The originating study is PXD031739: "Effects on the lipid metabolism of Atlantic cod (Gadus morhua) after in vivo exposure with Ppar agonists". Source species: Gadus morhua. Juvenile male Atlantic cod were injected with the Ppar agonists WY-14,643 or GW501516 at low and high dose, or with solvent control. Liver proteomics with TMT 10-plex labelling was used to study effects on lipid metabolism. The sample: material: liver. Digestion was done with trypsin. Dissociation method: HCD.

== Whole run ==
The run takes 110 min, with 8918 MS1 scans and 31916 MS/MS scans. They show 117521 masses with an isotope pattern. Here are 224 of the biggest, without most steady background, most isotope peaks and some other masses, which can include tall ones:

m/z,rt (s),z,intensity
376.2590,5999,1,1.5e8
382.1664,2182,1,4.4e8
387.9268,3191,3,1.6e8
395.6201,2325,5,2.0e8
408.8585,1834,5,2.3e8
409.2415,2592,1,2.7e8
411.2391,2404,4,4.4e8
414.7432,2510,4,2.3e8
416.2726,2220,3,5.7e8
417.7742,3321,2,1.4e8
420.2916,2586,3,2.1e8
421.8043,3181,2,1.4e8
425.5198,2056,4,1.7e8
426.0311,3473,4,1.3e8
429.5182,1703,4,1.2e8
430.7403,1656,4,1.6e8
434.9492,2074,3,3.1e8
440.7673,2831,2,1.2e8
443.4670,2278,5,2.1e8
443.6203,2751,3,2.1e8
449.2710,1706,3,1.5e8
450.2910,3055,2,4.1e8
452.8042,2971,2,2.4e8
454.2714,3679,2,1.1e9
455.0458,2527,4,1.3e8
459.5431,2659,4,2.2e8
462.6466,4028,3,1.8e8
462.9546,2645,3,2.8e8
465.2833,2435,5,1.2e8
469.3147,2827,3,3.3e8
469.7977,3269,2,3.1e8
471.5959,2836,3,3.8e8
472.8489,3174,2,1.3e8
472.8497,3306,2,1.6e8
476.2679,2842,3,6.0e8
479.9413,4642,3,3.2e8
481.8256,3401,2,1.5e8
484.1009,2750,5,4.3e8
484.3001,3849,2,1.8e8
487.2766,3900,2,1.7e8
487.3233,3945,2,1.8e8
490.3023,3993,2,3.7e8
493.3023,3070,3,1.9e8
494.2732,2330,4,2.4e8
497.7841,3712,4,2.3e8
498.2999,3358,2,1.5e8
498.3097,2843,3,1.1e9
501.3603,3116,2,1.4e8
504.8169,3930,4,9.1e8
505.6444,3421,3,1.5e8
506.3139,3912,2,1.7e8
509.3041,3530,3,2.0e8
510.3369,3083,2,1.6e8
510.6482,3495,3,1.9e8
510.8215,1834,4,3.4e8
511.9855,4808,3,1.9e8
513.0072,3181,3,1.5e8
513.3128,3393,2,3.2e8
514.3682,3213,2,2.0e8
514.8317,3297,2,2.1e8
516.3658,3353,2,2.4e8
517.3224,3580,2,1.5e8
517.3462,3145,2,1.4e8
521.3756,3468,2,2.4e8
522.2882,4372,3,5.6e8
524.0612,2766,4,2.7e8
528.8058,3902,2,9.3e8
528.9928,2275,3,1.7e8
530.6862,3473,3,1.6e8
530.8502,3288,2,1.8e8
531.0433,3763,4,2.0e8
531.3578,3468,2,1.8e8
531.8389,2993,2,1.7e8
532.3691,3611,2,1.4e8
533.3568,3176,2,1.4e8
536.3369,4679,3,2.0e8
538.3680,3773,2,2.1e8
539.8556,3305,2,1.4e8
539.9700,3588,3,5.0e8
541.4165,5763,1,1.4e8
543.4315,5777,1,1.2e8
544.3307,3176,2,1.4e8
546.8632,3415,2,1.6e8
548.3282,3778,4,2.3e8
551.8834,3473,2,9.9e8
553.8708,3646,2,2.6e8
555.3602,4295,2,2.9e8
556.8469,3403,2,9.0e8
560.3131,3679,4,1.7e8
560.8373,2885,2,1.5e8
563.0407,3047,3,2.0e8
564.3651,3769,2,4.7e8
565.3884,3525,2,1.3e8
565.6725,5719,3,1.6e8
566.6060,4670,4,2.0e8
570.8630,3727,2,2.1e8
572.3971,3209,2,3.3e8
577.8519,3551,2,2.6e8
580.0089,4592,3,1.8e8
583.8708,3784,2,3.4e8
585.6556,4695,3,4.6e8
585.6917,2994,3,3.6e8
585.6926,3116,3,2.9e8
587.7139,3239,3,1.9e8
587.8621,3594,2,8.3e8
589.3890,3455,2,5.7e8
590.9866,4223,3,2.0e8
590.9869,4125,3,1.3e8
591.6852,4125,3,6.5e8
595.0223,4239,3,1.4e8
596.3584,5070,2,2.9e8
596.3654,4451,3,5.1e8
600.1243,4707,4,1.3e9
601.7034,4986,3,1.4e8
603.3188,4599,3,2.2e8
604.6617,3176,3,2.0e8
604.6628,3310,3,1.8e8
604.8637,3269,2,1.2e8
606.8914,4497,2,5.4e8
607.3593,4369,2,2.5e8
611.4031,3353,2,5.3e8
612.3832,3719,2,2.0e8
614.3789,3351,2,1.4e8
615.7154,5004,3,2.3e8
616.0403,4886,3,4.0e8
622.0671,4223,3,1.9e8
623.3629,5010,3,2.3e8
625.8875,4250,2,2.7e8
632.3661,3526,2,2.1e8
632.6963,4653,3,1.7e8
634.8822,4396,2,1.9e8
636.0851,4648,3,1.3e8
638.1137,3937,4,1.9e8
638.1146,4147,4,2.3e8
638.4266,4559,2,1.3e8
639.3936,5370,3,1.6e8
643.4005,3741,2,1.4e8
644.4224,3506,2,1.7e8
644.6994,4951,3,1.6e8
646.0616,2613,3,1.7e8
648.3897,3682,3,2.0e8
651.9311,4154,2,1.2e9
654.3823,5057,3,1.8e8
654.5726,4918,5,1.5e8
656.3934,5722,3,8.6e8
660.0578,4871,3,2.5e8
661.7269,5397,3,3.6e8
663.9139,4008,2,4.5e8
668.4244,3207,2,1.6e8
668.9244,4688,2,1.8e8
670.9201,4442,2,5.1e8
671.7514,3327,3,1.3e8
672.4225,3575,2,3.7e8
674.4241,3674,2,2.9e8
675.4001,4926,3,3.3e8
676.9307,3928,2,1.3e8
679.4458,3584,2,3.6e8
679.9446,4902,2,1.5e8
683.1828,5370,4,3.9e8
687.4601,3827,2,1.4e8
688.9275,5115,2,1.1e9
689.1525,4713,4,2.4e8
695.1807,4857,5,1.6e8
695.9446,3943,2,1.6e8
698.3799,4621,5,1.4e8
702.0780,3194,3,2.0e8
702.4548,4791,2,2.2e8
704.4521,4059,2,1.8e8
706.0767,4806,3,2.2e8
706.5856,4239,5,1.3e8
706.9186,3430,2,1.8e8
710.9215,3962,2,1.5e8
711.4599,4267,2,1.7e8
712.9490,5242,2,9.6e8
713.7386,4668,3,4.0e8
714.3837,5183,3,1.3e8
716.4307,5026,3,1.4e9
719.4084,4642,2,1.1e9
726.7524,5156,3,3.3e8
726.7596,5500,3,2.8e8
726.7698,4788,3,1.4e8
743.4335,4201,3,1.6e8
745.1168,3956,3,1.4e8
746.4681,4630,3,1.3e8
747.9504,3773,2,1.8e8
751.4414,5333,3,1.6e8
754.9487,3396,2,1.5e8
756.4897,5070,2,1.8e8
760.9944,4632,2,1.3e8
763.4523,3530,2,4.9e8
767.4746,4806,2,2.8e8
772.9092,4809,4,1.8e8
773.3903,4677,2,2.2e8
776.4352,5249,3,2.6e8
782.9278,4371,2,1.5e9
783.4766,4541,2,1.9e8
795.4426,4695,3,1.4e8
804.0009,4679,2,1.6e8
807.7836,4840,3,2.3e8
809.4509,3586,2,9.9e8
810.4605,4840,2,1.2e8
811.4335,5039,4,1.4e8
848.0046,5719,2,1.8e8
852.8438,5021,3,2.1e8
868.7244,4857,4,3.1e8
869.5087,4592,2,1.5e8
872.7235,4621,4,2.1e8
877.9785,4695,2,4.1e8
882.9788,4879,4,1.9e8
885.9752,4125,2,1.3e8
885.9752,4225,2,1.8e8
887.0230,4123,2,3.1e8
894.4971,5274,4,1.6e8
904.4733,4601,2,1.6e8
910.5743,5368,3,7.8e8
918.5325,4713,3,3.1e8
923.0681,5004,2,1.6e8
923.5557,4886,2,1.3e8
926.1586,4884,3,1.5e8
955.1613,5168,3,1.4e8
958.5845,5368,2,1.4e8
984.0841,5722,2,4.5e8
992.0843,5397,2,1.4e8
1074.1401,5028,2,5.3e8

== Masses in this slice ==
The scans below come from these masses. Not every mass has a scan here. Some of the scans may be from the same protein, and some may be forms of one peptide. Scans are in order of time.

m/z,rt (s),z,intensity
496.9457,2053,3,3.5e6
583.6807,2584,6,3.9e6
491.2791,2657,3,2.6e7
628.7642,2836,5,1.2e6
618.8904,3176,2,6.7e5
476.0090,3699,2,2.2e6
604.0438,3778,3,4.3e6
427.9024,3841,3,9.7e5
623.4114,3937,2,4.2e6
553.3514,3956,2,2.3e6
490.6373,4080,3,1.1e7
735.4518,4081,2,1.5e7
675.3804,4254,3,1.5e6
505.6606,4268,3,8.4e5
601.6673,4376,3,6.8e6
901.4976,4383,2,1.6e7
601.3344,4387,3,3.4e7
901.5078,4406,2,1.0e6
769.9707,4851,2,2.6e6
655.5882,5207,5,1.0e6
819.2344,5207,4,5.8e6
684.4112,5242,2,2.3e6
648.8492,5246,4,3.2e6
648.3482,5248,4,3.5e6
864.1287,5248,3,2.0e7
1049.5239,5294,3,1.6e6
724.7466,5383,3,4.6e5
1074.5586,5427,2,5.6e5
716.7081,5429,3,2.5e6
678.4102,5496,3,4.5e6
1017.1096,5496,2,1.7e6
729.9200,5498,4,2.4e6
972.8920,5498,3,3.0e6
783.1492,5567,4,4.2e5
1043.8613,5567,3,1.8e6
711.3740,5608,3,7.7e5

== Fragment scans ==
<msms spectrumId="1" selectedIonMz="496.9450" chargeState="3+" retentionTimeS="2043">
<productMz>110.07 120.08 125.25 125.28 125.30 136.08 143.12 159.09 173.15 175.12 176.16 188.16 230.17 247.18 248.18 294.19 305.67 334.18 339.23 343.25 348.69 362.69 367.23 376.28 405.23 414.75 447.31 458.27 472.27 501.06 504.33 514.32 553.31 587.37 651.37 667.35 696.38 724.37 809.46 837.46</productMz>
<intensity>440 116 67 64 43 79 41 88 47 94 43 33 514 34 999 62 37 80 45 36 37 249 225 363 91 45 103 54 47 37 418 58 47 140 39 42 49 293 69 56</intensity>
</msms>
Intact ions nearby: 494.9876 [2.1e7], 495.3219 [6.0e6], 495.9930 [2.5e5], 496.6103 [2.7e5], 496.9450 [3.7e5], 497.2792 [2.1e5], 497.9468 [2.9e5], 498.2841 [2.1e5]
Fragment assignments: y1 (376.28), y2 (447.31), y3 (504.33), y4 (651.37), b1 (367.23), b2 (553.31), b3²⁺ (305.67), b4 (667.35), b4²⁺ (334.18), b5 (724.37), b5²⁺ (362.69), b6 (837.46), y4-CH4SO (587.37), a1 (339.23), a5 (696.38), a6 (809.46), Imm-H (110.07), Imm-W (159.09), tag ion (230.17)
Best hit: [+229.1629]-HWGGGLM[+15.9949]GAK[+229.1629] with an M+1 precursor
Certainty: confident
Source protein: 60S ribosomal protein L7a (rpl7a, A0A8C5F8T6)

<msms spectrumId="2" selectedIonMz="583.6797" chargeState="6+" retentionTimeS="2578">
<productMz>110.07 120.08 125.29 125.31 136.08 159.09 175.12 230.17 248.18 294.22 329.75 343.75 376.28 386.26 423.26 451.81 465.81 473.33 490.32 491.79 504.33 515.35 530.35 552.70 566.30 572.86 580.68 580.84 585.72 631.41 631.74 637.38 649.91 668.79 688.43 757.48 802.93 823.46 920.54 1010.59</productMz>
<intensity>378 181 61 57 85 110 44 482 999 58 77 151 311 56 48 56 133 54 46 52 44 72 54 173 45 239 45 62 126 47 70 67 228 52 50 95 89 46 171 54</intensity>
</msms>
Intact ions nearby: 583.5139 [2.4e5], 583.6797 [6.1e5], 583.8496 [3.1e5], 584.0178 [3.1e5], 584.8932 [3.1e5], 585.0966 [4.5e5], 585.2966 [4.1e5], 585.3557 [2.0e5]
Fragment assignments: y1 (376.28), y5 (757.48), y8²⁺ (649.91), y9³⁺ (552.70), y10³⁺ (585.72), y11³⁺ (631.41), y13³⁺ (688.43), b1²⁺ (294.22), b2²⁺ (343.75), b4²⁺ (465.81), b5²⁺ (515.35), b6²⁺ (572.86), b7²⁺ (637.38), b10²⁺ (802.93), precursor-NH3⁶⁺ (580.68), Imm-H (110.07), Imm-F (120.08), tag ion (230.17), precursor-NH3⁶⁺ 13C (580.84), y11³⁺ 13C (631.74)
Best hit: [+229.1629]-K[+229.1629]VPFVDEC[+57.0215]GNHVK[+229.1629]PSK[+229.1629]PNGIK[+229.1629] with an M+1 precursor
Certainty: probable
Source protein: UDP-N-acetylglucosamine pyrophosphorylase 1, like 1 (uap1l1, A0A8C4Z8D6)

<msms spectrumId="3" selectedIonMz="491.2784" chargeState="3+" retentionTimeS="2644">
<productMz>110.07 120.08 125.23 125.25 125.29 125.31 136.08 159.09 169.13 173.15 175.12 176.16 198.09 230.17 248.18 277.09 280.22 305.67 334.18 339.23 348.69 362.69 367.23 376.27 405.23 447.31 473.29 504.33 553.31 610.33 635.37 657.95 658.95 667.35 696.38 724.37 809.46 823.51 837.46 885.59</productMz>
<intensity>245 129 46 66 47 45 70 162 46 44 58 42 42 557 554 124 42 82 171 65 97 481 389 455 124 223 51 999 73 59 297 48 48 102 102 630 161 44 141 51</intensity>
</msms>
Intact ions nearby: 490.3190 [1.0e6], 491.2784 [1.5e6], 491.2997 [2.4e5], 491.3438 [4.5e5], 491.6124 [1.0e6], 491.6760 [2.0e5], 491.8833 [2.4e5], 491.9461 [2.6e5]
Fragment assignments: y1 (376.27), y2 (447.31), y3 (504.33), y4 (635.37), b1 (367.23), b2 (553.31), b3 (610.33), b3²⁺ (305.67), b4 (667.35), b4²⁺ (334.18), b5 (724.37), b5²⁺ (362.69), b6 (837.46), a1 (339.23), a5 (696.38), a6 (809.46), Imm-H (110.07), Imm-W (159.09), tag ion (230.17)
Best hit: [+229.1629]-HWGGGLMGAK[+229.1629]
Certainty: confident
Source protein: 60S ribosomal protein L7a (rpl7a, A0A8C5F8T6)

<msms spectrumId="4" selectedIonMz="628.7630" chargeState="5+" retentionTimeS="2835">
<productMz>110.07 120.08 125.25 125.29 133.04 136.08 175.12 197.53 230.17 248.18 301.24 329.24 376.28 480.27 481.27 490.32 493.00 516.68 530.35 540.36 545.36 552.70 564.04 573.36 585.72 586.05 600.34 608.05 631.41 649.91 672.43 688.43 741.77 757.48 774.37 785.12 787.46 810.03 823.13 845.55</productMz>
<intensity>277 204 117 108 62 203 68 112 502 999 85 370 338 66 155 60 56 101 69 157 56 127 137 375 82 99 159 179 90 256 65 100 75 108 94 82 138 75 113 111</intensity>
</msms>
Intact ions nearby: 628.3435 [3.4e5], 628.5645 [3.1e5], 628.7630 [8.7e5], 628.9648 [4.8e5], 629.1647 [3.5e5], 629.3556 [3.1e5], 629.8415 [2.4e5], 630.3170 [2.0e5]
Fragment assignments: y1 (376.28), y5 (757.48), y8²⁺ (649.91), y9³⁺ (552.70), y10³⁺ (585.72), y11³⁺ (631.41), y13³⁺ (688.43), y14³⁺ (741.77), y16³⁺ (823.13), b1 (329.24), b3 (573.36), b4 (672.43), b5 (787.46), a1 (301.24), a3 (545.36), Imm-H (110.07), Imm-F (120.08), Imm-C(cam) (133.04), tag ion (230.17), y10³⁺ 13C (586.05)
Best hit: [+229.1629]-VPFVDEC[+57.0215]GNHVK[+229.1629]PSK[+229.1629]PNGIK[+229.1629] with an M+1 precursor
Certainty: probable
Runners-up: [+229.1629]-VPFVDEC[+57.0215]GN[+0.9840]HVK[+229.1629]PSK[+229.1629]PNGIK[+229.1629] [unlikely]
Source protein: UDP-N-acetylglucosamine pyrophosphorylase 1, like 1 (uap1l1, A0A8C4Z8D6)

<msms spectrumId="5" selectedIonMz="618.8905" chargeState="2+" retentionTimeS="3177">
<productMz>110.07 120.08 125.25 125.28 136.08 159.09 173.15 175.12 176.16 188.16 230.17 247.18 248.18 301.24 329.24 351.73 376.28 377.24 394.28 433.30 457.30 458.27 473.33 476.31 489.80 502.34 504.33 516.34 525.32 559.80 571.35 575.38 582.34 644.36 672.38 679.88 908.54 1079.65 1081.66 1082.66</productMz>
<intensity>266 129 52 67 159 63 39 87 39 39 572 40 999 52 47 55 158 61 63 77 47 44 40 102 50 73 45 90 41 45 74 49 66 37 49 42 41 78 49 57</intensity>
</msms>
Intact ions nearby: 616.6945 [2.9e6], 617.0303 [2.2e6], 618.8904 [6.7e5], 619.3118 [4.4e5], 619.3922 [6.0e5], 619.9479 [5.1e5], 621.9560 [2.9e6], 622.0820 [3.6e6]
Fragment assignments: y1 (376.28), y2 (433.30), y7 (908.54), b1 (329.24), b3 (457.30), a1 (301.24), Imm-F (120.08), tag ion (230.17)
Best hit: [+229.1629]-VGAFTVGK[+229.1629]
Certainty: probable
Source protein: RAB3 GTPase activating protein subunit 2 (non-catalytic) (rab3gap2, A0A8C5B873)

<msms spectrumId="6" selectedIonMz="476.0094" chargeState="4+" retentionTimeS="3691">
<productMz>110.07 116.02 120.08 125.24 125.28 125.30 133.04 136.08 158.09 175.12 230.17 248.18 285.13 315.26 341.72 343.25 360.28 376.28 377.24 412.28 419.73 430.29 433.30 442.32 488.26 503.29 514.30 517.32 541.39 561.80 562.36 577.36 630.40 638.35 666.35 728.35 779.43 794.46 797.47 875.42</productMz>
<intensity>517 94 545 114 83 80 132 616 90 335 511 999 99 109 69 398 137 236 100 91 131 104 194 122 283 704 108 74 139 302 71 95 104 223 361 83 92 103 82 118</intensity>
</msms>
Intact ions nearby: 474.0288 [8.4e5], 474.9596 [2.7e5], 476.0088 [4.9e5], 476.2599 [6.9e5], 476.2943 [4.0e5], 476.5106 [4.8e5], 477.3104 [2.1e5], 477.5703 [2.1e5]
Fragment assignments: none made
Best hit: no peptide assigned

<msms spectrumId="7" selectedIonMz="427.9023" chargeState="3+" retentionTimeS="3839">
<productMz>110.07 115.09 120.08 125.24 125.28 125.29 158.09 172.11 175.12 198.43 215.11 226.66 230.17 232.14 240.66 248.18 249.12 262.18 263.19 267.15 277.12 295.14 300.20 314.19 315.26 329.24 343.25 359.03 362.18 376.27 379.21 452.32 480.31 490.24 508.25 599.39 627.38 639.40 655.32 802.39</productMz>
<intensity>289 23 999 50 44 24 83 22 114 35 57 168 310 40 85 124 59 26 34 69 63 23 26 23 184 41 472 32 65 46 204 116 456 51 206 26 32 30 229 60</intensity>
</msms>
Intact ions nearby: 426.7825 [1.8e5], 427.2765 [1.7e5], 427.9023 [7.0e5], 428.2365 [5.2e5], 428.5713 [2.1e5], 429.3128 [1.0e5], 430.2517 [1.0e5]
Fragment assignments: y1 (175.12), y2 (232.14), y3 (379.21), y4 (508.25), y5 (655.32), y6 (802.39), b1 (343.25), b2 (480.31), b2²⁺ (240.66), b3 (627.38), b3²⁺ (314.19), y1-NH3 (158.09), y2-NH3 (215.11), y3-NH3 (362.18), y4-H2O (490.24), a1 (315.26), a2 (452.32), a3 (599.39), int FE-CO (249.12), int FF-CO (267.15), int FE (277.12), int FF (295.14), Imm-H (110.07), Imm-F (120.08), tag ion (230.17)
Best hit: [+229.1629]-IHFFEFGR
Certainty: confident
Source protein: TBC1 domain family member 9B (tbc1d9b, A0A8C5CSX5)

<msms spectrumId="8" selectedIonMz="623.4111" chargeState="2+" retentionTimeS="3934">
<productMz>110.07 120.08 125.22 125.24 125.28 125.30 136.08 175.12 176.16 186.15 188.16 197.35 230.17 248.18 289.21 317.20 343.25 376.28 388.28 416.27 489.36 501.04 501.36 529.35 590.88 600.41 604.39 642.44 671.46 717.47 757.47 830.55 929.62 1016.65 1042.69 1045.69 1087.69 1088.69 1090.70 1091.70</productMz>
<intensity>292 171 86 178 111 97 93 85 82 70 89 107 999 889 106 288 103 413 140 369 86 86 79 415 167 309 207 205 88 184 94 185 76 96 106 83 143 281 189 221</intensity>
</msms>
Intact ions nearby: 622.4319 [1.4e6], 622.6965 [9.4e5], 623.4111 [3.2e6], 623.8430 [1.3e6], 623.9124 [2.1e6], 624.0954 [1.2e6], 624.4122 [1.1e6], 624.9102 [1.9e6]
Fragment assignments: y1 (376.28), y2 (489.36), y3 (604.39), y4 (717.47), y5 (830.55), y6 (929.62), b1 (317.20), b2 (416.27), b3 (529.35), b4 (642.44), b5 (757.47), a1 (289.21), a2 (388.28), a3 (501.36), tag ion (230.17)
Best hit: [+229.1629]-SVLLDIK[+229.1629]
Certainty: probable
Runners-up: [+229.1629]-SVLLDLK[+229.1629] [unlikely]
Source protein: RAB3 GTPase activating protein subunit 2 (non-catalytic) (rab3gap2, A0A8C5B873)

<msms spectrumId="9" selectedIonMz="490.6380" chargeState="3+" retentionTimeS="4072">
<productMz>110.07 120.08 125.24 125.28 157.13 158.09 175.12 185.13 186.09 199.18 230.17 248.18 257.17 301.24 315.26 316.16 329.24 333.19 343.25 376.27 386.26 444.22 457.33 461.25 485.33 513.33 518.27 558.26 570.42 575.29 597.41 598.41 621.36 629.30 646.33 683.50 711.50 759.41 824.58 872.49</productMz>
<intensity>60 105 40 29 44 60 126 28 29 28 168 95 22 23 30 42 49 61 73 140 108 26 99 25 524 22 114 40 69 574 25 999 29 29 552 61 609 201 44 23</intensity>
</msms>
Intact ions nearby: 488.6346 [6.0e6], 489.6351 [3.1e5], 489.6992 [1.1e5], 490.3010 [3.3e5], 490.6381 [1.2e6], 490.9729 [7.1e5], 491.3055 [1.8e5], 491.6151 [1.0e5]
Fragment assignments: y1 (175.12), y3 (333.19), y4 (461.25), y5 (518.27), y6 (575.29), y7 (646.33), y8 (759.41), y9 (872.49), b1 (329.24), b2 (386.26), b3 (485.33), b4 (598.41), b5 (711.50), b6 (824.58), y1-NH3 (158.09), y3-NH3 (316.16), y4-NH3 (444.22), y6-NH3 (558.26), y7-NH3 (629.30), a1 (301.24), a3 (457.33), a4 (570.42), a5 (683.50), int LA-CO (157.13), int LA (185.13), int GQ (186.09), tag ion (230.17)
Best hit: [+229.1629]-VGVLLLAGGQGTR
Certainty: confident
Source protein: UDP-N-acetylglucosamine pyrophosphorylase 1, like 1 (uap1l1, A0A8C4Z8D6)

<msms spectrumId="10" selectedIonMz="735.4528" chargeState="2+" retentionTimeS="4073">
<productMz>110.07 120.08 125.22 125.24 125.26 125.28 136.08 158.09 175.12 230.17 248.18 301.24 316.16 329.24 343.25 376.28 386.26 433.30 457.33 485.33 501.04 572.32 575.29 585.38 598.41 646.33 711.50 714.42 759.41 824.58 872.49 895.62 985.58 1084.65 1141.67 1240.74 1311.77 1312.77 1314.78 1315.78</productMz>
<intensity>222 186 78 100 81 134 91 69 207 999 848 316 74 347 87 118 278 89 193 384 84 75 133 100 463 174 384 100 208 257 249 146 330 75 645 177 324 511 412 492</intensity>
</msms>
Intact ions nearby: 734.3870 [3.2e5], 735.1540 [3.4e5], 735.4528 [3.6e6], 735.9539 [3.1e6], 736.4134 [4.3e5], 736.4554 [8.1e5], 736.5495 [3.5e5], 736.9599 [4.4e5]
The same neutral mass as scan 9, at another charge and at about the same time. Shared peaks include scan 9's b4, b5, b6, y1, y6, y7, y8 and y9.
Fragment assignments: y1 (175.12), y6 (575.29), y7 (646.33), y8 (759.41), y9 (872.49), y10 (985.58), y11 (1084.65), y12 (1141.67), b1 (329.24), b2 (386.26), b3 (485.33), b4 (598.41), b5 (711.50), b6 (824.58), b7 (895.62), y1-NH3 (158.09), y3-NH3 (316.16), a1 (301.24), a3 (457.33), tag ion (230.17)
Best hit: [+229.1629]-VGVLLLAGGQGTR
Certainty: confident
Source protein: UDP-N-acetylglucosamine pyrophosphorylase 1, like 1 (uap1l1, A0A8C4Z8D6)

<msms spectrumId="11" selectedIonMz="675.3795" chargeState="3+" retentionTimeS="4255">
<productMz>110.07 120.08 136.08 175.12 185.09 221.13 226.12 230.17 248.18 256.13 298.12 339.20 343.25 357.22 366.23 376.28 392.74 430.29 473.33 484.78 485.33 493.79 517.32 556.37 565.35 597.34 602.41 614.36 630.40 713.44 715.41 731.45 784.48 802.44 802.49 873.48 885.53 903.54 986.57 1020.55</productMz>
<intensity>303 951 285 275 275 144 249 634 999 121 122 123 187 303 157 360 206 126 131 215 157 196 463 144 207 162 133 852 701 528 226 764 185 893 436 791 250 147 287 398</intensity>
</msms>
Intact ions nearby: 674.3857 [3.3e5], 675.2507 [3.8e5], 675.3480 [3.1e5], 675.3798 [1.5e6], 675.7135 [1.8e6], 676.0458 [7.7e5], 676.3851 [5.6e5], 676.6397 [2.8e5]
Fragment assignments: y1 (175.12), y5 (614.36), y6 (715.41), y7 (802.44), y8 (873.48), y9 (1020.55), b1 (343.25), b2 (430.29), b3 (517.32), b4 (630.40), b5 (731.45), b6 (802.49), b7 (903.54), y5-NH3 (597.34), b5-H2O (713.44), b6-H2O (784.48), b7-H2O (885.53), b8-H2O (986.57), a4 (602.41), int PQ (226.12), int PQL (339.20), Imm-F (120.08), tag ion (230.17)
Best hit: [+229.1629]-ISSLTATTFASTPQLTR
Certainty: confident
Source protein: LRRCT domain-containing protein (A0A8C5FHG7)

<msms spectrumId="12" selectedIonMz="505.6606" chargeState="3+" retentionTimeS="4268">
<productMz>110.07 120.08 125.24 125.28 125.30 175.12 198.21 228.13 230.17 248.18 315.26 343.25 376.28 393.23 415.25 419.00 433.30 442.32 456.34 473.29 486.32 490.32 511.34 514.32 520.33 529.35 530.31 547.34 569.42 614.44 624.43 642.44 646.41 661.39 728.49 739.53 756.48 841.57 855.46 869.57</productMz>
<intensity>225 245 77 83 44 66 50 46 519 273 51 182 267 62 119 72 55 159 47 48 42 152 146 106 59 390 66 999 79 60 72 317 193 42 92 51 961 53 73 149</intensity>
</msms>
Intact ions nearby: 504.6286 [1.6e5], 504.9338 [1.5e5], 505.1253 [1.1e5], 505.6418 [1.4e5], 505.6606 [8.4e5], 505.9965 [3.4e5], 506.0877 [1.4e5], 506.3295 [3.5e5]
Fragment assignments: y1 (376.28), y2 (490.32), y3 (547.34), y4 (646.41), b1 (343.25), b2 (442.32), b3 (529.35), b4 (642.44), b5 (756.48), b6 (869.57), y2-NH3 (473.29), y3-NH3 (530.31), b3-H2O (511.34), b4-H2O (624.43), a1 (315.26), a4 (614.44), a5 (728.49), a6 (841.57), int LN (228.13), tag ion (230.17)
Best hit: [+229.1629]-LVSLNLVGNK[+229.1629]
Certainty: confident
Source protein: LRRCT domain-containing protein (A0A8C5FHG7)

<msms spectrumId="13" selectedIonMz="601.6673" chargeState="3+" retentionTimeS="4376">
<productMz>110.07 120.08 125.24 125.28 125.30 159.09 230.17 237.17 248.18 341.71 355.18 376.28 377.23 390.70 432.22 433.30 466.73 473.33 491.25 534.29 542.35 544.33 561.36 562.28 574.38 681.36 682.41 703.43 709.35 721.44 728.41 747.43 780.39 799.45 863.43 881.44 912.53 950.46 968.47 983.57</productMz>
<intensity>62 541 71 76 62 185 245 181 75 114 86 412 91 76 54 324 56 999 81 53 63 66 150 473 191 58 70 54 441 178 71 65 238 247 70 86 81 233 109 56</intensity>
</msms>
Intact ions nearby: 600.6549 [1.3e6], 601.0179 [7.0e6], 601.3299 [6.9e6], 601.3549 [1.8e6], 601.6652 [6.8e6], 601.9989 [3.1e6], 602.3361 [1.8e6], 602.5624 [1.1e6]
Fragment assignments: y1 (376.28), y2 (473.33), y2²⁺ (237.17), y3 (574.38), y4 (721.44), b2 (491.25), b3 (562.28), b4 (709.35), b5 (780.39), b6 (881.44), b7 (968.47), y4-H2O (703.43), b6-H2O (863.43), b7-H2O (950.46), a3 (534.29), a4 (681.36), Imm-F (120.08), tag ion (230.17)
Best hit: [+229.1629]-TC[+57.0215]AFATSLFTPK[+229.1629] with an M+1 precursor
Certainty: confident
Source protein: Secreted phosphoprotein 24 (A0A8C4YVK4)

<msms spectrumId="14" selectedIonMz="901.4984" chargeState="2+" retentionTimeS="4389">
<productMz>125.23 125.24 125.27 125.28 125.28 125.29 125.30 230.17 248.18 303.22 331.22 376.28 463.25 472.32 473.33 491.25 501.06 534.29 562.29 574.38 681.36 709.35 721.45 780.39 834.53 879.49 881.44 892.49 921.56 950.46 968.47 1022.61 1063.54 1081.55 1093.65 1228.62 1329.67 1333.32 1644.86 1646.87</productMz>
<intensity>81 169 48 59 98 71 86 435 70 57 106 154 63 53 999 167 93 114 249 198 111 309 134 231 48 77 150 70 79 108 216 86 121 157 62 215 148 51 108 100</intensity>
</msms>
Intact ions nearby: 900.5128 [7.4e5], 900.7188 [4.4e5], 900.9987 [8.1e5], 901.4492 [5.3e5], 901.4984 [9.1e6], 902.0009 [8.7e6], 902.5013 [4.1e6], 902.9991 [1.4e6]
Fragment assignments: y1 (376.28), y2 (473.33), y3 (574.38), y4 (721.45), y5 (834.53), y6 (921.56), y7 (1022.61), y8 (1093.65), b1 (331.22), b2 (491.25), b3 (562.29), b4 (709.35), b5 (780.39), b6 (881.44), b7 (968.47), b8 (1081.55), b9 (1228.62), b10 (1329.67), b7-H2O (950.46), b8-H2O (1063.54), a1 (303.22), a2 (463.25), a3 (534.29), a4 (681.36), precursor-H2O²⁺ (892.49), tag ion (230.17)
Best hit: [+229.1629]-TC[+57.0215]AFATSLFTPK[+229.1629]
Certainty: confident
Source protein: Secreted phosphoprotein 24 (A0A8C4YVK4)

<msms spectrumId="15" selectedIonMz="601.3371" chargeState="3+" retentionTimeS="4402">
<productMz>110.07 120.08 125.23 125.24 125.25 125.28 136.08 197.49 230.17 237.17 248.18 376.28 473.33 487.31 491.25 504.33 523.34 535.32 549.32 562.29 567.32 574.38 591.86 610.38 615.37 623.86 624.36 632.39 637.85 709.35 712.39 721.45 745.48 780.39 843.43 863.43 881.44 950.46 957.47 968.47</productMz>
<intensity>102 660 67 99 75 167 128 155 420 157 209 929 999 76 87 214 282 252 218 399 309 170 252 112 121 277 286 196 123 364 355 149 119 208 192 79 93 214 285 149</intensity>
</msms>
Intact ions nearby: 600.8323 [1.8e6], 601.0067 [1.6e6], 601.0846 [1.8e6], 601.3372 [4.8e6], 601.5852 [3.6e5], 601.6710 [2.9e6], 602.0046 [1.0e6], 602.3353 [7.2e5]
Same neutral mass as scan 14, at another charge and at about the same time. Shared peaks include that scan's b4, b5, b6, b7, y1, y2, y3 and y4.
Fragment assignments: y1 (376.28), y2 (473.33), y2²⁺ (237.17), y3 (574.38), y4 (721.45), b2 (491.25), b3 (562.29), b4 (709.35), b5 (780.39), b6 (881.44), b7 (968.47), b6-H2O (863.43), b7-H2O (950.46), Imm-F (120.08), tag ion (230.17)
Best hit: [+229.1629]-TC[+57.0215]AFATSLFTPK[+229.1629]
Certainty: confident
Source protein: Secreted phosphoprotein 24 (A0A8C4YVK4)

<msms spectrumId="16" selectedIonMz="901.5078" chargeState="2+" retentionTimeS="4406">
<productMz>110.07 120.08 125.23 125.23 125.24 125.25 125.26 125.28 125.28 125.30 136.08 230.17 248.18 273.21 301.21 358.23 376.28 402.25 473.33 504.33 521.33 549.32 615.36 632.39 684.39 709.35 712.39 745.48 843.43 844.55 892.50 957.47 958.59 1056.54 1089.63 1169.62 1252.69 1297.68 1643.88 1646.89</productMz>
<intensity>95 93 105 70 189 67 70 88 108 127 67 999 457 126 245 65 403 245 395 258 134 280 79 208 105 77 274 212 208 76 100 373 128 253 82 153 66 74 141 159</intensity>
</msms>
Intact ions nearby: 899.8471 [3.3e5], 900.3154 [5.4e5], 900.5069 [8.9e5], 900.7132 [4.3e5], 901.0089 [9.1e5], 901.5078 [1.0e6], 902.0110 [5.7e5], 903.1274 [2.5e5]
Fragment assignments: y1 (376.28), y2 (504.33), y3 (632.39), y4 (745.48), y5 (844.55), y6 (958.59), y7 (1089.63), y8 (1252.69), b1 (301.21), b2 (402.25), b3 (549.32), b4 (712.39), b5 (843.43), b6 (957.47), b7 (1056.54), b8 (1169.62), b9 (1297.68), y3-NH3 (615.36), a1 (273.21), a3 (521.33), a4 (684.39), precursor-NH3²⁺ (892.50), Imm-F (120.08), Imm-Y (136.08), tag ion (230.17)
Best hit: [+229.1629]-ATFYMNVLQQK[+229.1629] with an M+1 precursor
Certainty: probable

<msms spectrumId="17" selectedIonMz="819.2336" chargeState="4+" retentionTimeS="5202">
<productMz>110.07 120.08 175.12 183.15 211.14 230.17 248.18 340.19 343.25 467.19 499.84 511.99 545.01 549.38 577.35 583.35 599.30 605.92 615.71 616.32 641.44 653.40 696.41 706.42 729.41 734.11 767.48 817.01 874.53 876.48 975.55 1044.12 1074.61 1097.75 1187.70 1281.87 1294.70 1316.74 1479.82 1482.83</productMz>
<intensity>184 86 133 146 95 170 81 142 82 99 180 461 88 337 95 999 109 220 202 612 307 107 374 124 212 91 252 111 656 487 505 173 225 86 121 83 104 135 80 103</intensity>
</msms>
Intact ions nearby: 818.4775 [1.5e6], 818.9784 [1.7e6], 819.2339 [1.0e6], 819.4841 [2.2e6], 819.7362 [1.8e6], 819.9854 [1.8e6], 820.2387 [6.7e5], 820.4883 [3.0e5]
Fragment assignments: y1 (175.12), y5 (616.32), y6 (729.41), y7 (876.48), y8 (975.55), y9 (1074.61), y10 (1187.70), y11 (1316.74), b5²⁺ (499.84), b6 (1097.75), b6²⁺ (549.38), b7²⁺ (605.92), b8 (1281.87), b8²⁺ (641.44), b10²⁺ (767.48), b10³⁺ (511.99), b11²⁺ (817.01), b11³⁺ (545.01), b12²⁺ (874.53), b12³⁺ (583.35), b13³⁺ (615.71), b14³⁺ (653.40), b15²⁺ (1044.12), b15³⁺ (696.41), b16³⁺ (734.11), y5-NH3 (599.30), y12-H2O²⁺ (706.42), int PI-CO (183.15), int PI (211.14), int PIE (340.19), int HDVD (467.19), Imm-H (110.07), Imm-F (120.08), tag ion (230.17)
Best hit: [+229.1629]-K[+229.1629]AQLVVIAHDVDPIELVVFLPALC[+57.0215]R
Certainty: confident
Source protein: 60S ribosomal protein L7a (rpl7a, A0A8C5F8T6)

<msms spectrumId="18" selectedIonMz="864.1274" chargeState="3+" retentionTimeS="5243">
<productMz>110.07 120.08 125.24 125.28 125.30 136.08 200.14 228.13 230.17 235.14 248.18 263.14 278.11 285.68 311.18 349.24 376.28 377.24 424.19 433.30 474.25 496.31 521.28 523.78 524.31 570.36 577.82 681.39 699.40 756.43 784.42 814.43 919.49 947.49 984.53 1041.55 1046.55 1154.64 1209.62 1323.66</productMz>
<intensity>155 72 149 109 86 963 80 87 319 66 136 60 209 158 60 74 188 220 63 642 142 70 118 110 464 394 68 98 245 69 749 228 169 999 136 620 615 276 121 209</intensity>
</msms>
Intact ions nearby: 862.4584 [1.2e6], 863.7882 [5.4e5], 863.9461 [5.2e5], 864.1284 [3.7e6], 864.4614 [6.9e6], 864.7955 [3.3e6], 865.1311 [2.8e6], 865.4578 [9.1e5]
Fragment assignments: y1 (376.28), y2 (433.30), y3 (570.36), y3²⁺ (285.68), y4 (699.40), y5 (814.43), y7 (984.53), y8 (1041.55), y8²⁺ (521.28), y9 (1154.64), y9²⁺ (577.82), b1 (377.24), b2 (524.31), b4 (784.42), b5 (947.49), b6 (1046.55), b7 (1209.62), b8 (1323.66), y4-H2O (681.39), a1 (349.24), a2 (496.31), a4 (756.43), a5 (919.49), int NI-CO (200.14), int NI (228.13), int YV-CO (235.14), int YV (263.14), int YN (278.11), int PYY (424.19), Imm-H (110.07), Imm-F (120.08), Imm-Y (136.08), tag ion (230.17)
Best hit: [+229.1629]-FFPYYVYNIIGGLDEHGK[+229.1629]
Certainty: confident
Source protein: Proteasome subunit beta (psmb1, A0ABA3I1L8)

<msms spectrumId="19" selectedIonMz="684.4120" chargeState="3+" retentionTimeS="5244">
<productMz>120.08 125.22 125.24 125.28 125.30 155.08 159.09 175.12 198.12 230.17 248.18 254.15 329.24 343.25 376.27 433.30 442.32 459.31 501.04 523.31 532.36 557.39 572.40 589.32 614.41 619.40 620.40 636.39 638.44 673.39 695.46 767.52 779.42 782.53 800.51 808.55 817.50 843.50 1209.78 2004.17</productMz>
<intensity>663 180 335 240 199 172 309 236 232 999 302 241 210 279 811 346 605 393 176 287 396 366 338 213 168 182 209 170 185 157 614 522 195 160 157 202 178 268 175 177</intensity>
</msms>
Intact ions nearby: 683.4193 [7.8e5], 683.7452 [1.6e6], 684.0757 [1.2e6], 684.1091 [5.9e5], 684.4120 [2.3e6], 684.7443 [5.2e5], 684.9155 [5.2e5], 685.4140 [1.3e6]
Fragment assignments: y1 (376.27), y2 (523.31), y3 (636.39), b1 (329.24), b2 (442.32), b4 (638.44), b5 (695.46), b6 (808.55), y2-CH4SO (459.31), y3-CH4SO (572.40), y5-CH4SO (800.51), int PVG (254.15), Imm-F (120.08), tag ion (230.17)
Best hit: [+229.1629]-VIPVGLETFDLLM[+15.9949]K[+229.1629] with an M+2 precursor
Certainty: confident
Source protein: Secreted phosphoprotein 24 (A0A8C4YVK4)

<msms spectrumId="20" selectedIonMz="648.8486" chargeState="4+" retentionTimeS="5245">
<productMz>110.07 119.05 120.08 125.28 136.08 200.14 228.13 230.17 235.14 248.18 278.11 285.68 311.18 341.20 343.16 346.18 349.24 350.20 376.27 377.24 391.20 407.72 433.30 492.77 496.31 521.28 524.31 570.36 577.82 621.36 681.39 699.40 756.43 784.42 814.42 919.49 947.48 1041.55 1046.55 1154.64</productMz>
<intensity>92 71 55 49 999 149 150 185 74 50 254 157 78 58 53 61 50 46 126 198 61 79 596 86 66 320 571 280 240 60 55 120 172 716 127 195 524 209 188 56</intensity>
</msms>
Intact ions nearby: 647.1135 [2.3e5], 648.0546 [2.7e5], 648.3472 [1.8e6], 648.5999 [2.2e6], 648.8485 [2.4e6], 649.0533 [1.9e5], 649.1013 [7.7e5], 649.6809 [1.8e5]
Fragment assignments: y1 (376.27), y2 (433.30), y3 (570.36), y3²⁺ (285.68), y4 (699.40), y4²⁺ (350.20), y5 (814.42), y5²⁺ (407.72), y7²⁺ (492.77), y8 (1041.55), y8²⁺ (521.28), y9 (1154.64), y9²⁺ (577.82), b1 (377.24), b2 (524.31), b3 (621.36), b4 (784.42), b5 (947.48), b6 (1046.55), y4-H2O (681.39), y4-H2O²⁺ (341.20), a1 (349.24), a2 (496.31), a4 (756.43), a5 (919.49), int NI-CO (200.14), int NI (228.13), int YN (278.11), int GGLD (343.16), int YNI (391.20), Imm-H (110.07), Imm-F (120.08), Imm-Y (136.08), tag ion (230.17)
Best hit: [+229.1629]-FFPYYVYNIIGGLDEHGK[+229.1629] with an M+2 precursor
Certainty: probable
Runners-up: [+229.1629]-FFPYYVYN[+0.9840]IIGGLDEHGK[+229.1629] with an M+1 precursor [unlikely]
Source protein: Proteasome subunit beta (psmb1, A0ABA3I1L8)

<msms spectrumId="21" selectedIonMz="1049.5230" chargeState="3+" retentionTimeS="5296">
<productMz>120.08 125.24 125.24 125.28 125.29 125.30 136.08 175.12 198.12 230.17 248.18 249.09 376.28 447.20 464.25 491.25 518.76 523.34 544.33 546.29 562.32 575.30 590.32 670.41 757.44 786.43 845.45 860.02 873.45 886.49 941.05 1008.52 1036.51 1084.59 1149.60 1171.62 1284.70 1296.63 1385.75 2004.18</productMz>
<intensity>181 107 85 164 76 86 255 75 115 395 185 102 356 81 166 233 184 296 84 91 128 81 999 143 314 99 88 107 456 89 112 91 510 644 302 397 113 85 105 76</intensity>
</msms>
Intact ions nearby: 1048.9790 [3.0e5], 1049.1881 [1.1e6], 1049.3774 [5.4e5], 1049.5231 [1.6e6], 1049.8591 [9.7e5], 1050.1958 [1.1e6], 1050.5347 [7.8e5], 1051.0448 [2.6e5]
Fragment assignments: y1 (376.28), y2 (523.34), y3 (670.41), y4 (757.44), y5 (886.49), y7 (1084.59), y8 (1171.62), y9 (1284.70), y10 (1385.75), b2 (491.25), b3 (590.32), b5 (873.45), b6 (1036.51), b7 (1149.60), b8 (1296.63), a3 (562.32), a5 (845.45), a6 (1008.52), int M[+15.9949]T (249.09), int PWY (447.20), Imm-F (120.08), Imm-Y (136.08), tag ion (230.17)
Best hit: [+229.1629]-C[+57.0215]TVPWYIM[+15.9949]TSEFTLSPTESFFK[+229.1629] with an M+1 precursor
Certainty: confident
Source protein: UDP-N-acetylglucosamine pyrophosphorylase 1, like 1 (uap1l1, A0A8C4Z8D6)

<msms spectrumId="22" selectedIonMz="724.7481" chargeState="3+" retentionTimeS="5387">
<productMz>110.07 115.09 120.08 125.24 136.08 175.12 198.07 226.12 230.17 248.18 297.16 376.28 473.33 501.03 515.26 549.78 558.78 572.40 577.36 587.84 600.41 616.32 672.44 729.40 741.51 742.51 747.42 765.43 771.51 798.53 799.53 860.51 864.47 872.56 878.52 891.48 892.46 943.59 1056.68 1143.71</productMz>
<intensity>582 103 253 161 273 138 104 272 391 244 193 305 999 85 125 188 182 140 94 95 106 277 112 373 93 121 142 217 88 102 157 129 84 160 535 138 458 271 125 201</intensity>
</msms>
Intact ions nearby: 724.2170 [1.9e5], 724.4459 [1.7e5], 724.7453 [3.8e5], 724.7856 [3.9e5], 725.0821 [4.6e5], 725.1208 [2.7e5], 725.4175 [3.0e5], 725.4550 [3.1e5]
Fragment assignments: y1 (175.12), y6 (672.44), y7 (771.51), y8 (872.56), y9 (943.59), y10 (1056.68), y11 (1143.71), b3 (616.32), b4 (729.40), b5 (892.46), b6²⁺ (515.26), b7²⁺ (558.78), b7-H2O²⁺ (549.78), a5 (864.47), Imm-H (110.07), Imm-Y (136.08), tag ion (230.17)
Best hit: [+229.1629]-EQELYHSIATVASLLLR
Certainty: confident
Source protein: TBC1 domain family member 9B (tbc1d9b, A0A8C5CSX5)

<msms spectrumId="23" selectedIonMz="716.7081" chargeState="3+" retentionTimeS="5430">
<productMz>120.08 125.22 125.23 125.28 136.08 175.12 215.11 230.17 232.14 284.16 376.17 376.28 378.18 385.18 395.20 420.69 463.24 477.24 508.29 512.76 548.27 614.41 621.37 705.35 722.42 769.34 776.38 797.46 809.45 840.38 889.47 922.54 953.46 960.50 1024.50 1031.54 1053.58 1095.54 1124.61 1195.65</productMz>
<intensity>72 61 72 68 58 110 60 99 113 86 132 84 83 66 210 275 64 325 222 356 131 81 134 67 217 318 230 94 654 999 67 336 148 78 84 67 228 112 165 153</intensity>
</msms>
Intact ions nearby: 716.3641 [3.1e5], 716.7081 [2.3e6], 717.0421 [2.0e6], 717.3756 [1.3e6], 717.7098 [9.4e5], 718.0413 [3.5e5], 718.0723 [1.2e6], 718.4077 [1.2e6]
Fragment assignments: y1 (175.12), y2 (232.14), y3 (395.20), y4 (508.29), y5 (621.37), y6 (722.42), y7 (809.45), y8 (922.54), y9 (1053.58), y10 (1124.61), y11 (1195.65), b5 (769.34), b6 (840.38), b7 (953.46), b8 (1024.50), b9 (1095.54), y2-NH3 (215.11), y3-NH3 (378.18), b5-CH4SO (705.35), b6-CH4SO (776.38), b7-CH4SO (889.47), b8-CH4SO (960.50), b9-CH4SO (1031.54), Imm-Y (136.08), tag ion (230.17)
Best hit: [+229.1629]-M[+15.9949]M[+15.9949]TSGAIAAMLSTILYGR
Certainty: confident
Source protein: Proteasome subunit beta (psmb1, A0ABA3I1L8)

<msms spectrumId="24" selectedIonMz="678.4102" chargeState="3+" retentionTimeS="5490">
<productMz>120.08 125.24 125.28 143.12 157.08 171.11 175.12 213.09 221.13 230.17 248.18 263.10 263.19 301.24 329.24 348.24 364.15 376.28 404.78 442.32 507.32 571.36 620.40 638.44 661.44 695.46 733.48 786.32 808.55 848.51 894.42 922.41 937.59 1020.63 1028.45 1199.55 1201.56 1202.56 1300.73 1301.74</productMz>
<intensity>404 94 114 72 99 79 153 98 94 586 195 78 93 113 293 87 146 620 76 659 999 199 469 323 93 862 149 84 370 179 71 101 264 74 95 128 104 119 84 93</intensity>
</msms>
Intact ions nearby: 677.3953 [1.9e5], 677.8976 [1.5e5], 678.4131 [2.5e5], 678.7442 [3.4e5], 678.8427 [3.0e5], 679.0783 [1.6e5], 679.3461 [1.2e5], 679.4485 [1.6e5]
Fragment assignments: y1 (376.28), y2 (507.32), y3 (620.40), y4 (733.48), y5 (848.51), b1 (329.24), b2 (442.32), b4 (638.44), b5 (695.46), b6 (808.55), b7 (937.59), b10 (1300.73), b8-H2O (1020.63), a1 (301.24), int GL-CO (143.12), int GL (171.11), int FD (263.10), int TFD (364.15), Imm-F (120.08), tag ion (230.17), b10 13C (1301.74)
Best hit: [+229.1629]-VIPVGLETFDLLMK[+229.1629]
Certainty: confident
Source protein: Secreted phosphoprotein 24 (A0A8C4YVK4)

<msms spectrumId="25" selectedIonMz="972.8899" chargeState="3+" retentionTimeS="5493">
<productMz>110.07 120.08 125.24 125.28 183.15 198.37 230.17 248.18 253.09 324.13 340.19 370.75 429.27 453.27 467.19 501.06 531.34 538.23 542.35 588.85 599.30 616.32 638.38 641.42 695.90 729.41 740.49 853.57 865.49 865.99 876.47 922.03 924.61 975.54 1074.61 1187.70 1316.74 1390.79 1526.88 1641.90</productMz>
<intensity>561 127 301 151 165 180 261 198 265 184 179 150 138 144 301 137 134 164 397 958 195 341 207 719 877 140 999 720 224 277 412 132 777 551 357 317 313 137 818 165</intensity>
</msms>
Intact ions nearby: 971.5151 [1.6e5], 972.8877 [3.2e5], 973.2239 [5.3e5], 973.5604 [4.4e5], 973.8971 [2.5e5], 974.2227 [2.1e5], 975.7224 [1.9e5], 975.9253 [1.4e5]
Compared with scan 17, this peptide measures about 357.26 Da lighter. Shared peaks include scan 17's y5, y6, y7, y8, y9, y10 and y11. Moved by the same mass, divided by the ion's charge: scan 17's b6 to 740.49 (b5 here), b8 to 924.61 (b7 here), b10²⁺ to 588.85 (b9²⁺ here), b11²⁺ to 638.38 (b10²⁺ here), b12²⁺ to 695.90 (b11²⁺ here).
Fragment assignments: y5 (616.32), y6 (729.41), y7 (876.47), y8 (975.54), y9 (1074.61), y10 (1187.70), y11 (1316.74), y13 (1526.88), y14 (1641.90), b2 (429.27), b3 (542.35), b4 (641.42), b5 (740.49), b6 (853.57), b7 (924.61), b8²⁺ (531.34), b9²⁺ (588.85), b10²⁺ (638.38), b11 (1390.79), b11²⁺ (695.90), b14²⁺ (865.49), b15²⁺ (922.03), y5-NH3 (599.30), int HD (253.09), int AHD (324.13), int PIE (340.19), int PIEL (453.27), int HDVD (467.19), Imm-H (110.07), Imm-F (120.08), tag ion (230.17), b14²⁺ 13C (865.99)
Best hit: [+229.1629]-AQLVVIAHDVDPIELVVFLPALC[+57.0215]R
Certainty: confident
Source protein: 60S ribosomal protein L7a (rpl7a, A0A8C5F8T6)

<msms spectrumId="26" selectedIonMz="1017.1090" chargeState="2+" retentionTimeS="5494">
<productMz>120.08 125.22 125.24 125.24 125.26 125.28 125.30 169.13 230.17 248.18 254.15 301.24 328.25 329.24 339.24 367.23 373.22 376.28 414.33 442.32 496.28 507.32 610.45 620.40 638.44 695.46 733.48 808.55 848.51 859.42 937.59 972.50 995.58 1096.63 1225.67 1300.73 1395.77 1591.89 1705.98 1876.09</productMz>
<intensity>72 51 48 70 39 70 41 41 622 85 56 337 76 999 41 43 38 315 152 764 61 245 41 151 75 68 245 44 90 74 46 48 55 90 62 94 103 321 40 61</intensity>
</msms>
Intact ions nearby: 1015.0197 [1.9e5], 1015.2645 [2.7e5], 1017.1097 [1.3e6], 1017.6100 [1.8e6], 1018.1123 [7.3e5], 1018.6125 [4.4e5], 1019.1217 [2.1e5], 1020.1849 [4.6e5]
The same neutral mass as scan 24, in a different charge state and at about the same time. Recurring here: that scan's b6, b7, b10, y1, y2, y3, y4 and y5.
Fragment assignments: y1 (376.28), y2 (507.32), y3 (620.40), y4 (733.48), y5 (848.51), y6 (995.58), y7 (1096.63), y8 (1225.67), y10 (1395.77), y12 (1591.89), b1 (329.24), b2 (442.32), b4 (638.44), b5 (695.46), b6 (808.55), b7 (937.59), b10 (1300.73), a1 (301.24), a2 (414.33), a4 (610.45), int PVG (254.15), int IPVG (367.23), int PVGLE (496.28), Imm-F (120.08), tag ion (230.17)
Best hit: [+229.1629]-VIPVGLETFDLLMK[+229.1629]
Certainty: confident
Source protein: Secreted phosphoprotein 24 (A0A8C4YVK4)

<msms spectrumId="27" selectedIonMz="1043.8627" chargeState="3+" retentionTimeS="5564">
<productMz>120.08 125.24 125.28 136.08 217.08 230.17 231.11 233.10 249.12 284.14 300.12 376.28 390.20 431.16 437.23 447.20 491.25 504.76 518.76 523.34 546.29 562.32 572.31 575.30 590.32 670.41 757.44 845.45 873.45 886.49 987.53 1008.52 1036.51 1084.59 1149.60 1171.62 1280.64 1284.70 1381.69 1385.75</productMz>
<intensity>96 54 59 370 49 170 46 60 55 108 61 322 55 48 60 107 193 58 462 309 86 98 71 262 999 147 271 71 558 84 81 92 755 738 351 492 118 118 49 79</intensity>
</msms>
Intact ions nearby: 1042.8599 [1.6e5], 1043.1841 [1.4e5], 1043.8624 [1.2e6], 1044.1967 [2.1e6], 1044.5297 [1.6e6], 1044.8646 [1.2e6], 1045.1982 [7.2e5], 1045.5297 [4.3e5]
Fragment assignments: y1 (376.28), y2 (523.34), y3 (670.41), y4 (757.44), y5 (886.49), y6 (987.53), y7 (1084.59), y8 (1171.62), y9 (1284.70), y10 (1385.75), b1 (390.20), b2 (491.25), b3 (590.32), b5 (873.45), b6 (1036.51), b7 (1149.60), b8 (1280.64), b9 (1381.69), b3-H2O (572.31), a3 (562.32), a5 (845.45), a6 (1008.52), int SE (217.08), int FT-H2O (231.11), int MT (233.10), int FT (249.12), int PW (284.14), int PWY (447.20), Imm-F (120.08), Imm-Y (136.08), tag ion (230.17)
Best hit: [+229.1629]-C[+57.0215]TVPWYIMTSEFTLSPTESFFK[+229.1629]
Certainty: confident
Source protein: UDP-N-acetylglucosamine pyrophosphorylase 1, like 1 (uap1l1, A0A8C4Z8D6)

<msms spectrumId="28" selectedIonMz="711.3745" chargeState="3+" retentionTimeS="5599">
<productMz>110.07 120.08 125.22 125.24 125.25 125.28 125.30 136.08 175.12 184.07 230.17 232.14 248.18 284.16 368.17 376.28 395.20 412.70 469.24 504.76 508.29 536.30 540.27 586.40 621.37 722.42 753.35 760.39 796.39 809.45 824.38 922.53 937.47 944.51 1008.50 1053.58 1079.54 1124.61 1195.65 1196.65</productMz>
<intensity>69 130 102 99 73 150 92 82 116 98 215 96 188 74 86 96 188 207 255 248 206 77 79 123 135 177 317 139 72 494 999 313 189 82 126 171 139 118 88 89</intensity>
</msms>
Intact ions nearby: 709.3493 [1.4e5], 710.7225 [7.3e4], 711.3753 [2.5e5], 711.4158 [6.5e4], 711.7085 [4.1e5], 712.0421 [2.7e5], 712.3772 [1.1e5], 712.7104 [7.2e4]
Compared with scan 23, the neutral mass is about 16.00 Da lighter. Recurring here: scan 23's y4, y5, y6, y7, y8, y9, y10 and y11. Moved by the same mass: that scan's b5 to 753.35, b6 to 824.38, b7 to 937.47, b8 to 1008.50, b9 to 1079.54.
Fragment assignments: y1 (175.12), y2 (232.14), y3 (395.20), y4 (508.29), y5 (621.37), y6 (722.42), y7 (809.45), y8 (922.53), y9 (1053.58), y10 (1124.61), y11 (1195.65), b5 (753.35), b6 (824.38), b7 (937.47), b8 (1008.50), b9 (1079.54), b6-CH4SO (760.39), b8-CH4SO (944.51), a6 (796.39), Imm-Y (136.08), tag ion (230.17), y11 13C (1196.65)
Best hit: [+229.1629]-M[+15.9949]MTSGAIAAMLSTILYGR
Certainty: possible
Runners-up: [+229.1629]-MM[+15.9949]TSGAIAAMLSTILYGR [possible]
Source protein: Proteasome subunit beta (psmb1, A0ABA3I1L8)

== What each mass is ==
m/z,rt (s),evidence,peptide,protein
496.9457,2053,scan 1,[+229.1629]-HWGGGLM[+15.9949]GAK[+229.1629] with an M+1 precursor,rpl7a
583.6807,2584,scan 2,[+229.1629]-K[+229.1629]VPFVDEC[+57.0215]GNHVK[+229.1629]PSK[+229.1629]PNGIK[+229.1629] with an M+1 precursor,uap1l1
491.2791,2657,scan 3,[+229.1629]-HWGGGLMGAK[+229.1629],rpl7a
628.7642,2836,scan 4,[+229.1629]-VPFVDEC[+57.0215]GNHVK[+229.1629]PSK[+229.1629]PNGIK[+229.1629] with an M+1 precursor,uap1l1
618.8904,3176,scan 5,[+229.1629]-VGAFTVGK[+229.1629],rab3gap2
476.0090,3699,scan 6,unknown,-
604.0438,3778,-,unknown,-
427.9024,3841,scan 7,[+229.1629]-IHFFEFGR,tbc1d9b
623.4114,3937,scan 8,[+229.1629]-SVLLDIK[+229.1629],rab3gap2
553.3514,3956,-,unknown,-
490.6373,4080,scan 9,[+229.1629]-VGVLLLAGGQGTR,uap1l1
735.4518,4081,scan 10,[+229.1629]-VGVLLLAGGQGTR,uap1l1
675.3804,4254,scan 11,[+229.1629]-ISSLTATTFASTPQLTR,LRRCT domain-containing protein (A0A8C5FHG7)
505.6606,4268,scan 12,[+229.1629]-LVSLNLVGNK[+229.1629],LRRCT domain-containing protein (A0A8C5FHG7)
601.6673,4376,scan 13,[+229.1629]-TC[+57.0215]AFATSLFTPK[+229.1629] with an M+1 precursor,Secreted phosphoprotein 24 (A0A8C4YVK4)
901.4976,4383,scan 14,[+229.1629]-TC[+57.0215]AFATSLFTPK[+229.1629],Secreted phosphoprotein 24 (A0A8C4YVK4)
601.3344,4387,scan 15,[+229.1629]-TC[+57.0215]AFATSLFTPK[+229.1629],Secreted phosphoprotein 24 (A0A8C4YVK4)
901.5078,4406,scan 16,[+229.1629]-ATFYMNVLQQK[+229.1629] with an M+1 precursor,-
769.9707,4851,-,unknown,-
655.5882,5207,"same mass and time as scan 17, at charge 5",[+229.1629]-K[+229.1629]AQLVVIAHDVDPIELVVFLPALC[+57.0215]R,rpl7a
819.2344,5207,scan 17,[+229.1629]-K[+229.1629]AQLVVIAHDVDPIELVVFLPALC[+57.0215]R,rpl7a
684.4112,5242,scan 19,[+229.1629]-VIPVGLETFDLLM[+15.9949]K[+229.1629] with an M+2 precursor,Secreted phosphoprotein 24 (A0A8C4YVK4)
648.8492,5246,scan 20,[+229.1629]-FFPYYVYNIIGGLDEHGK[+229.1629] with an M+2 precursor,psmb1
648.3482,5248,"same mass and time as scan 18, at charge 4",[+229.1629]-FFPYYVYNIIGGLDEHGK[+229.1629],psmb1
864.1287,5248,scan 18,[+229.1629]-FFPYYVYNIIGGLDEHGK[+229.1629],psmb1
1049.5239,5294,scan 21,[+229.1629]-C[+57.0215]TVPWYIM[+15.9949]TSEFTLSPTESFFK[+229.1629] with an M+1 precursor,uap1l1
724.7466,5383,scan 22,[+229.1629]-EQELYHSIATVASLLLR,tbc1d9b
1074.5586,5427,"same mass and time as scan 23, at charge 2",[+229.1629]-M[+15.9949]M[+15.9949]TSGAIAAMLSTILYGR,psmb1
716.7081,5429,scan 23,[+229.1629]-M[+15.9949]M[+15.9949]TSGAIAAMLSTILYGR,psmb1
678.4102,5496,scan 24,[+229.1629]-VIPVGLETFDLLMK[+229.1629],Secreted phosphoprotein 24 (A0A8C4YVK4)
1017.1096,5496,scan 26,[+229.1629]-VIPVGLETFDLLMK[+229.1629],Secreted phosphoprotein 24 (A0A8C4YVK4)
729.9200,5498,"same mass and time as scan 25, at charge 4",[+229.1629]-AQLVVIAHDVDPIELVVFLPALC[+57.0215]R,rpl7a
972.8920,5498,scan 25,[+229.1629]-AQLVVIAHDVDPIELVVFLPALC[+57.0215]R,rpl7a
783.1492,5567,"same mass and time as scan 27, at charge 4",[+229.1629]-C[+57.0215]TVPWYIMTSEFTLSPTESFFK[+229.1629],uap1l1
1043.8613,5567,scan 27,[+229.1629]-C[+57.0215]TVPWYIMTSEFTLSPTESFFK[+229.1629],uap1l1
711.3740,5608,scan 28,[+229.1629]-M[+15.9949]MTSGAIAAMLSTILYGR (site uncertain),psmb1

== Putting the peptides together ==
- Scans 1, 3, 17 and 25: 3 peptides of 60S ribosomal protein L7a (rpl7a, A0A8C5F8T6). These scans cover residues 153-177 and 238-247 of its 268 residues.
- Scans 2, 4, 9, 10, 21 and 27: 4 peptides of UDP-N-acetylglucosamine pyrophosphorylase 1, like 1 (uap1l1, A0A8C4Z8D6). These scans cover residues 103-115, 158-179 and 357-377 of its 500 residues.
- Scans 5 and 8: 2 peptides of RAB3 GTPase activating protein subunit 2 (non-catalytic) (rab3gap2, A0A8C5B873). These scans cover residues 484-491 and 578-584 of its 1390 residues.
- Scans 7 and 22: 2 peptides of TBC1 domain family member 9B (tbc1d9b, A0A8C5CSX5). These scans cover residues 472-479 and 1031-1047 of its 1217 residues.
- Scans 11 and 12: 2 peptides of LRRCT domain-containing protein (A0A8C5FHG7). These scans cover residues 209-235 of its 355 residues.
- Scans 13, 14, 15, 19, 24 and 26: 2 peptides of Secreted phosphoprotein 24 (A0A8C4YVK4). These scans cover residues 59-72 and 90-101 of its 140 residues.
- Scans 18, 20, 23 and 28: 2 peptides of Proteasome subunit beta (psmb1, A0ABA3I1L8). These scans cover residues 106-123 and 125-142 of its 281 residues.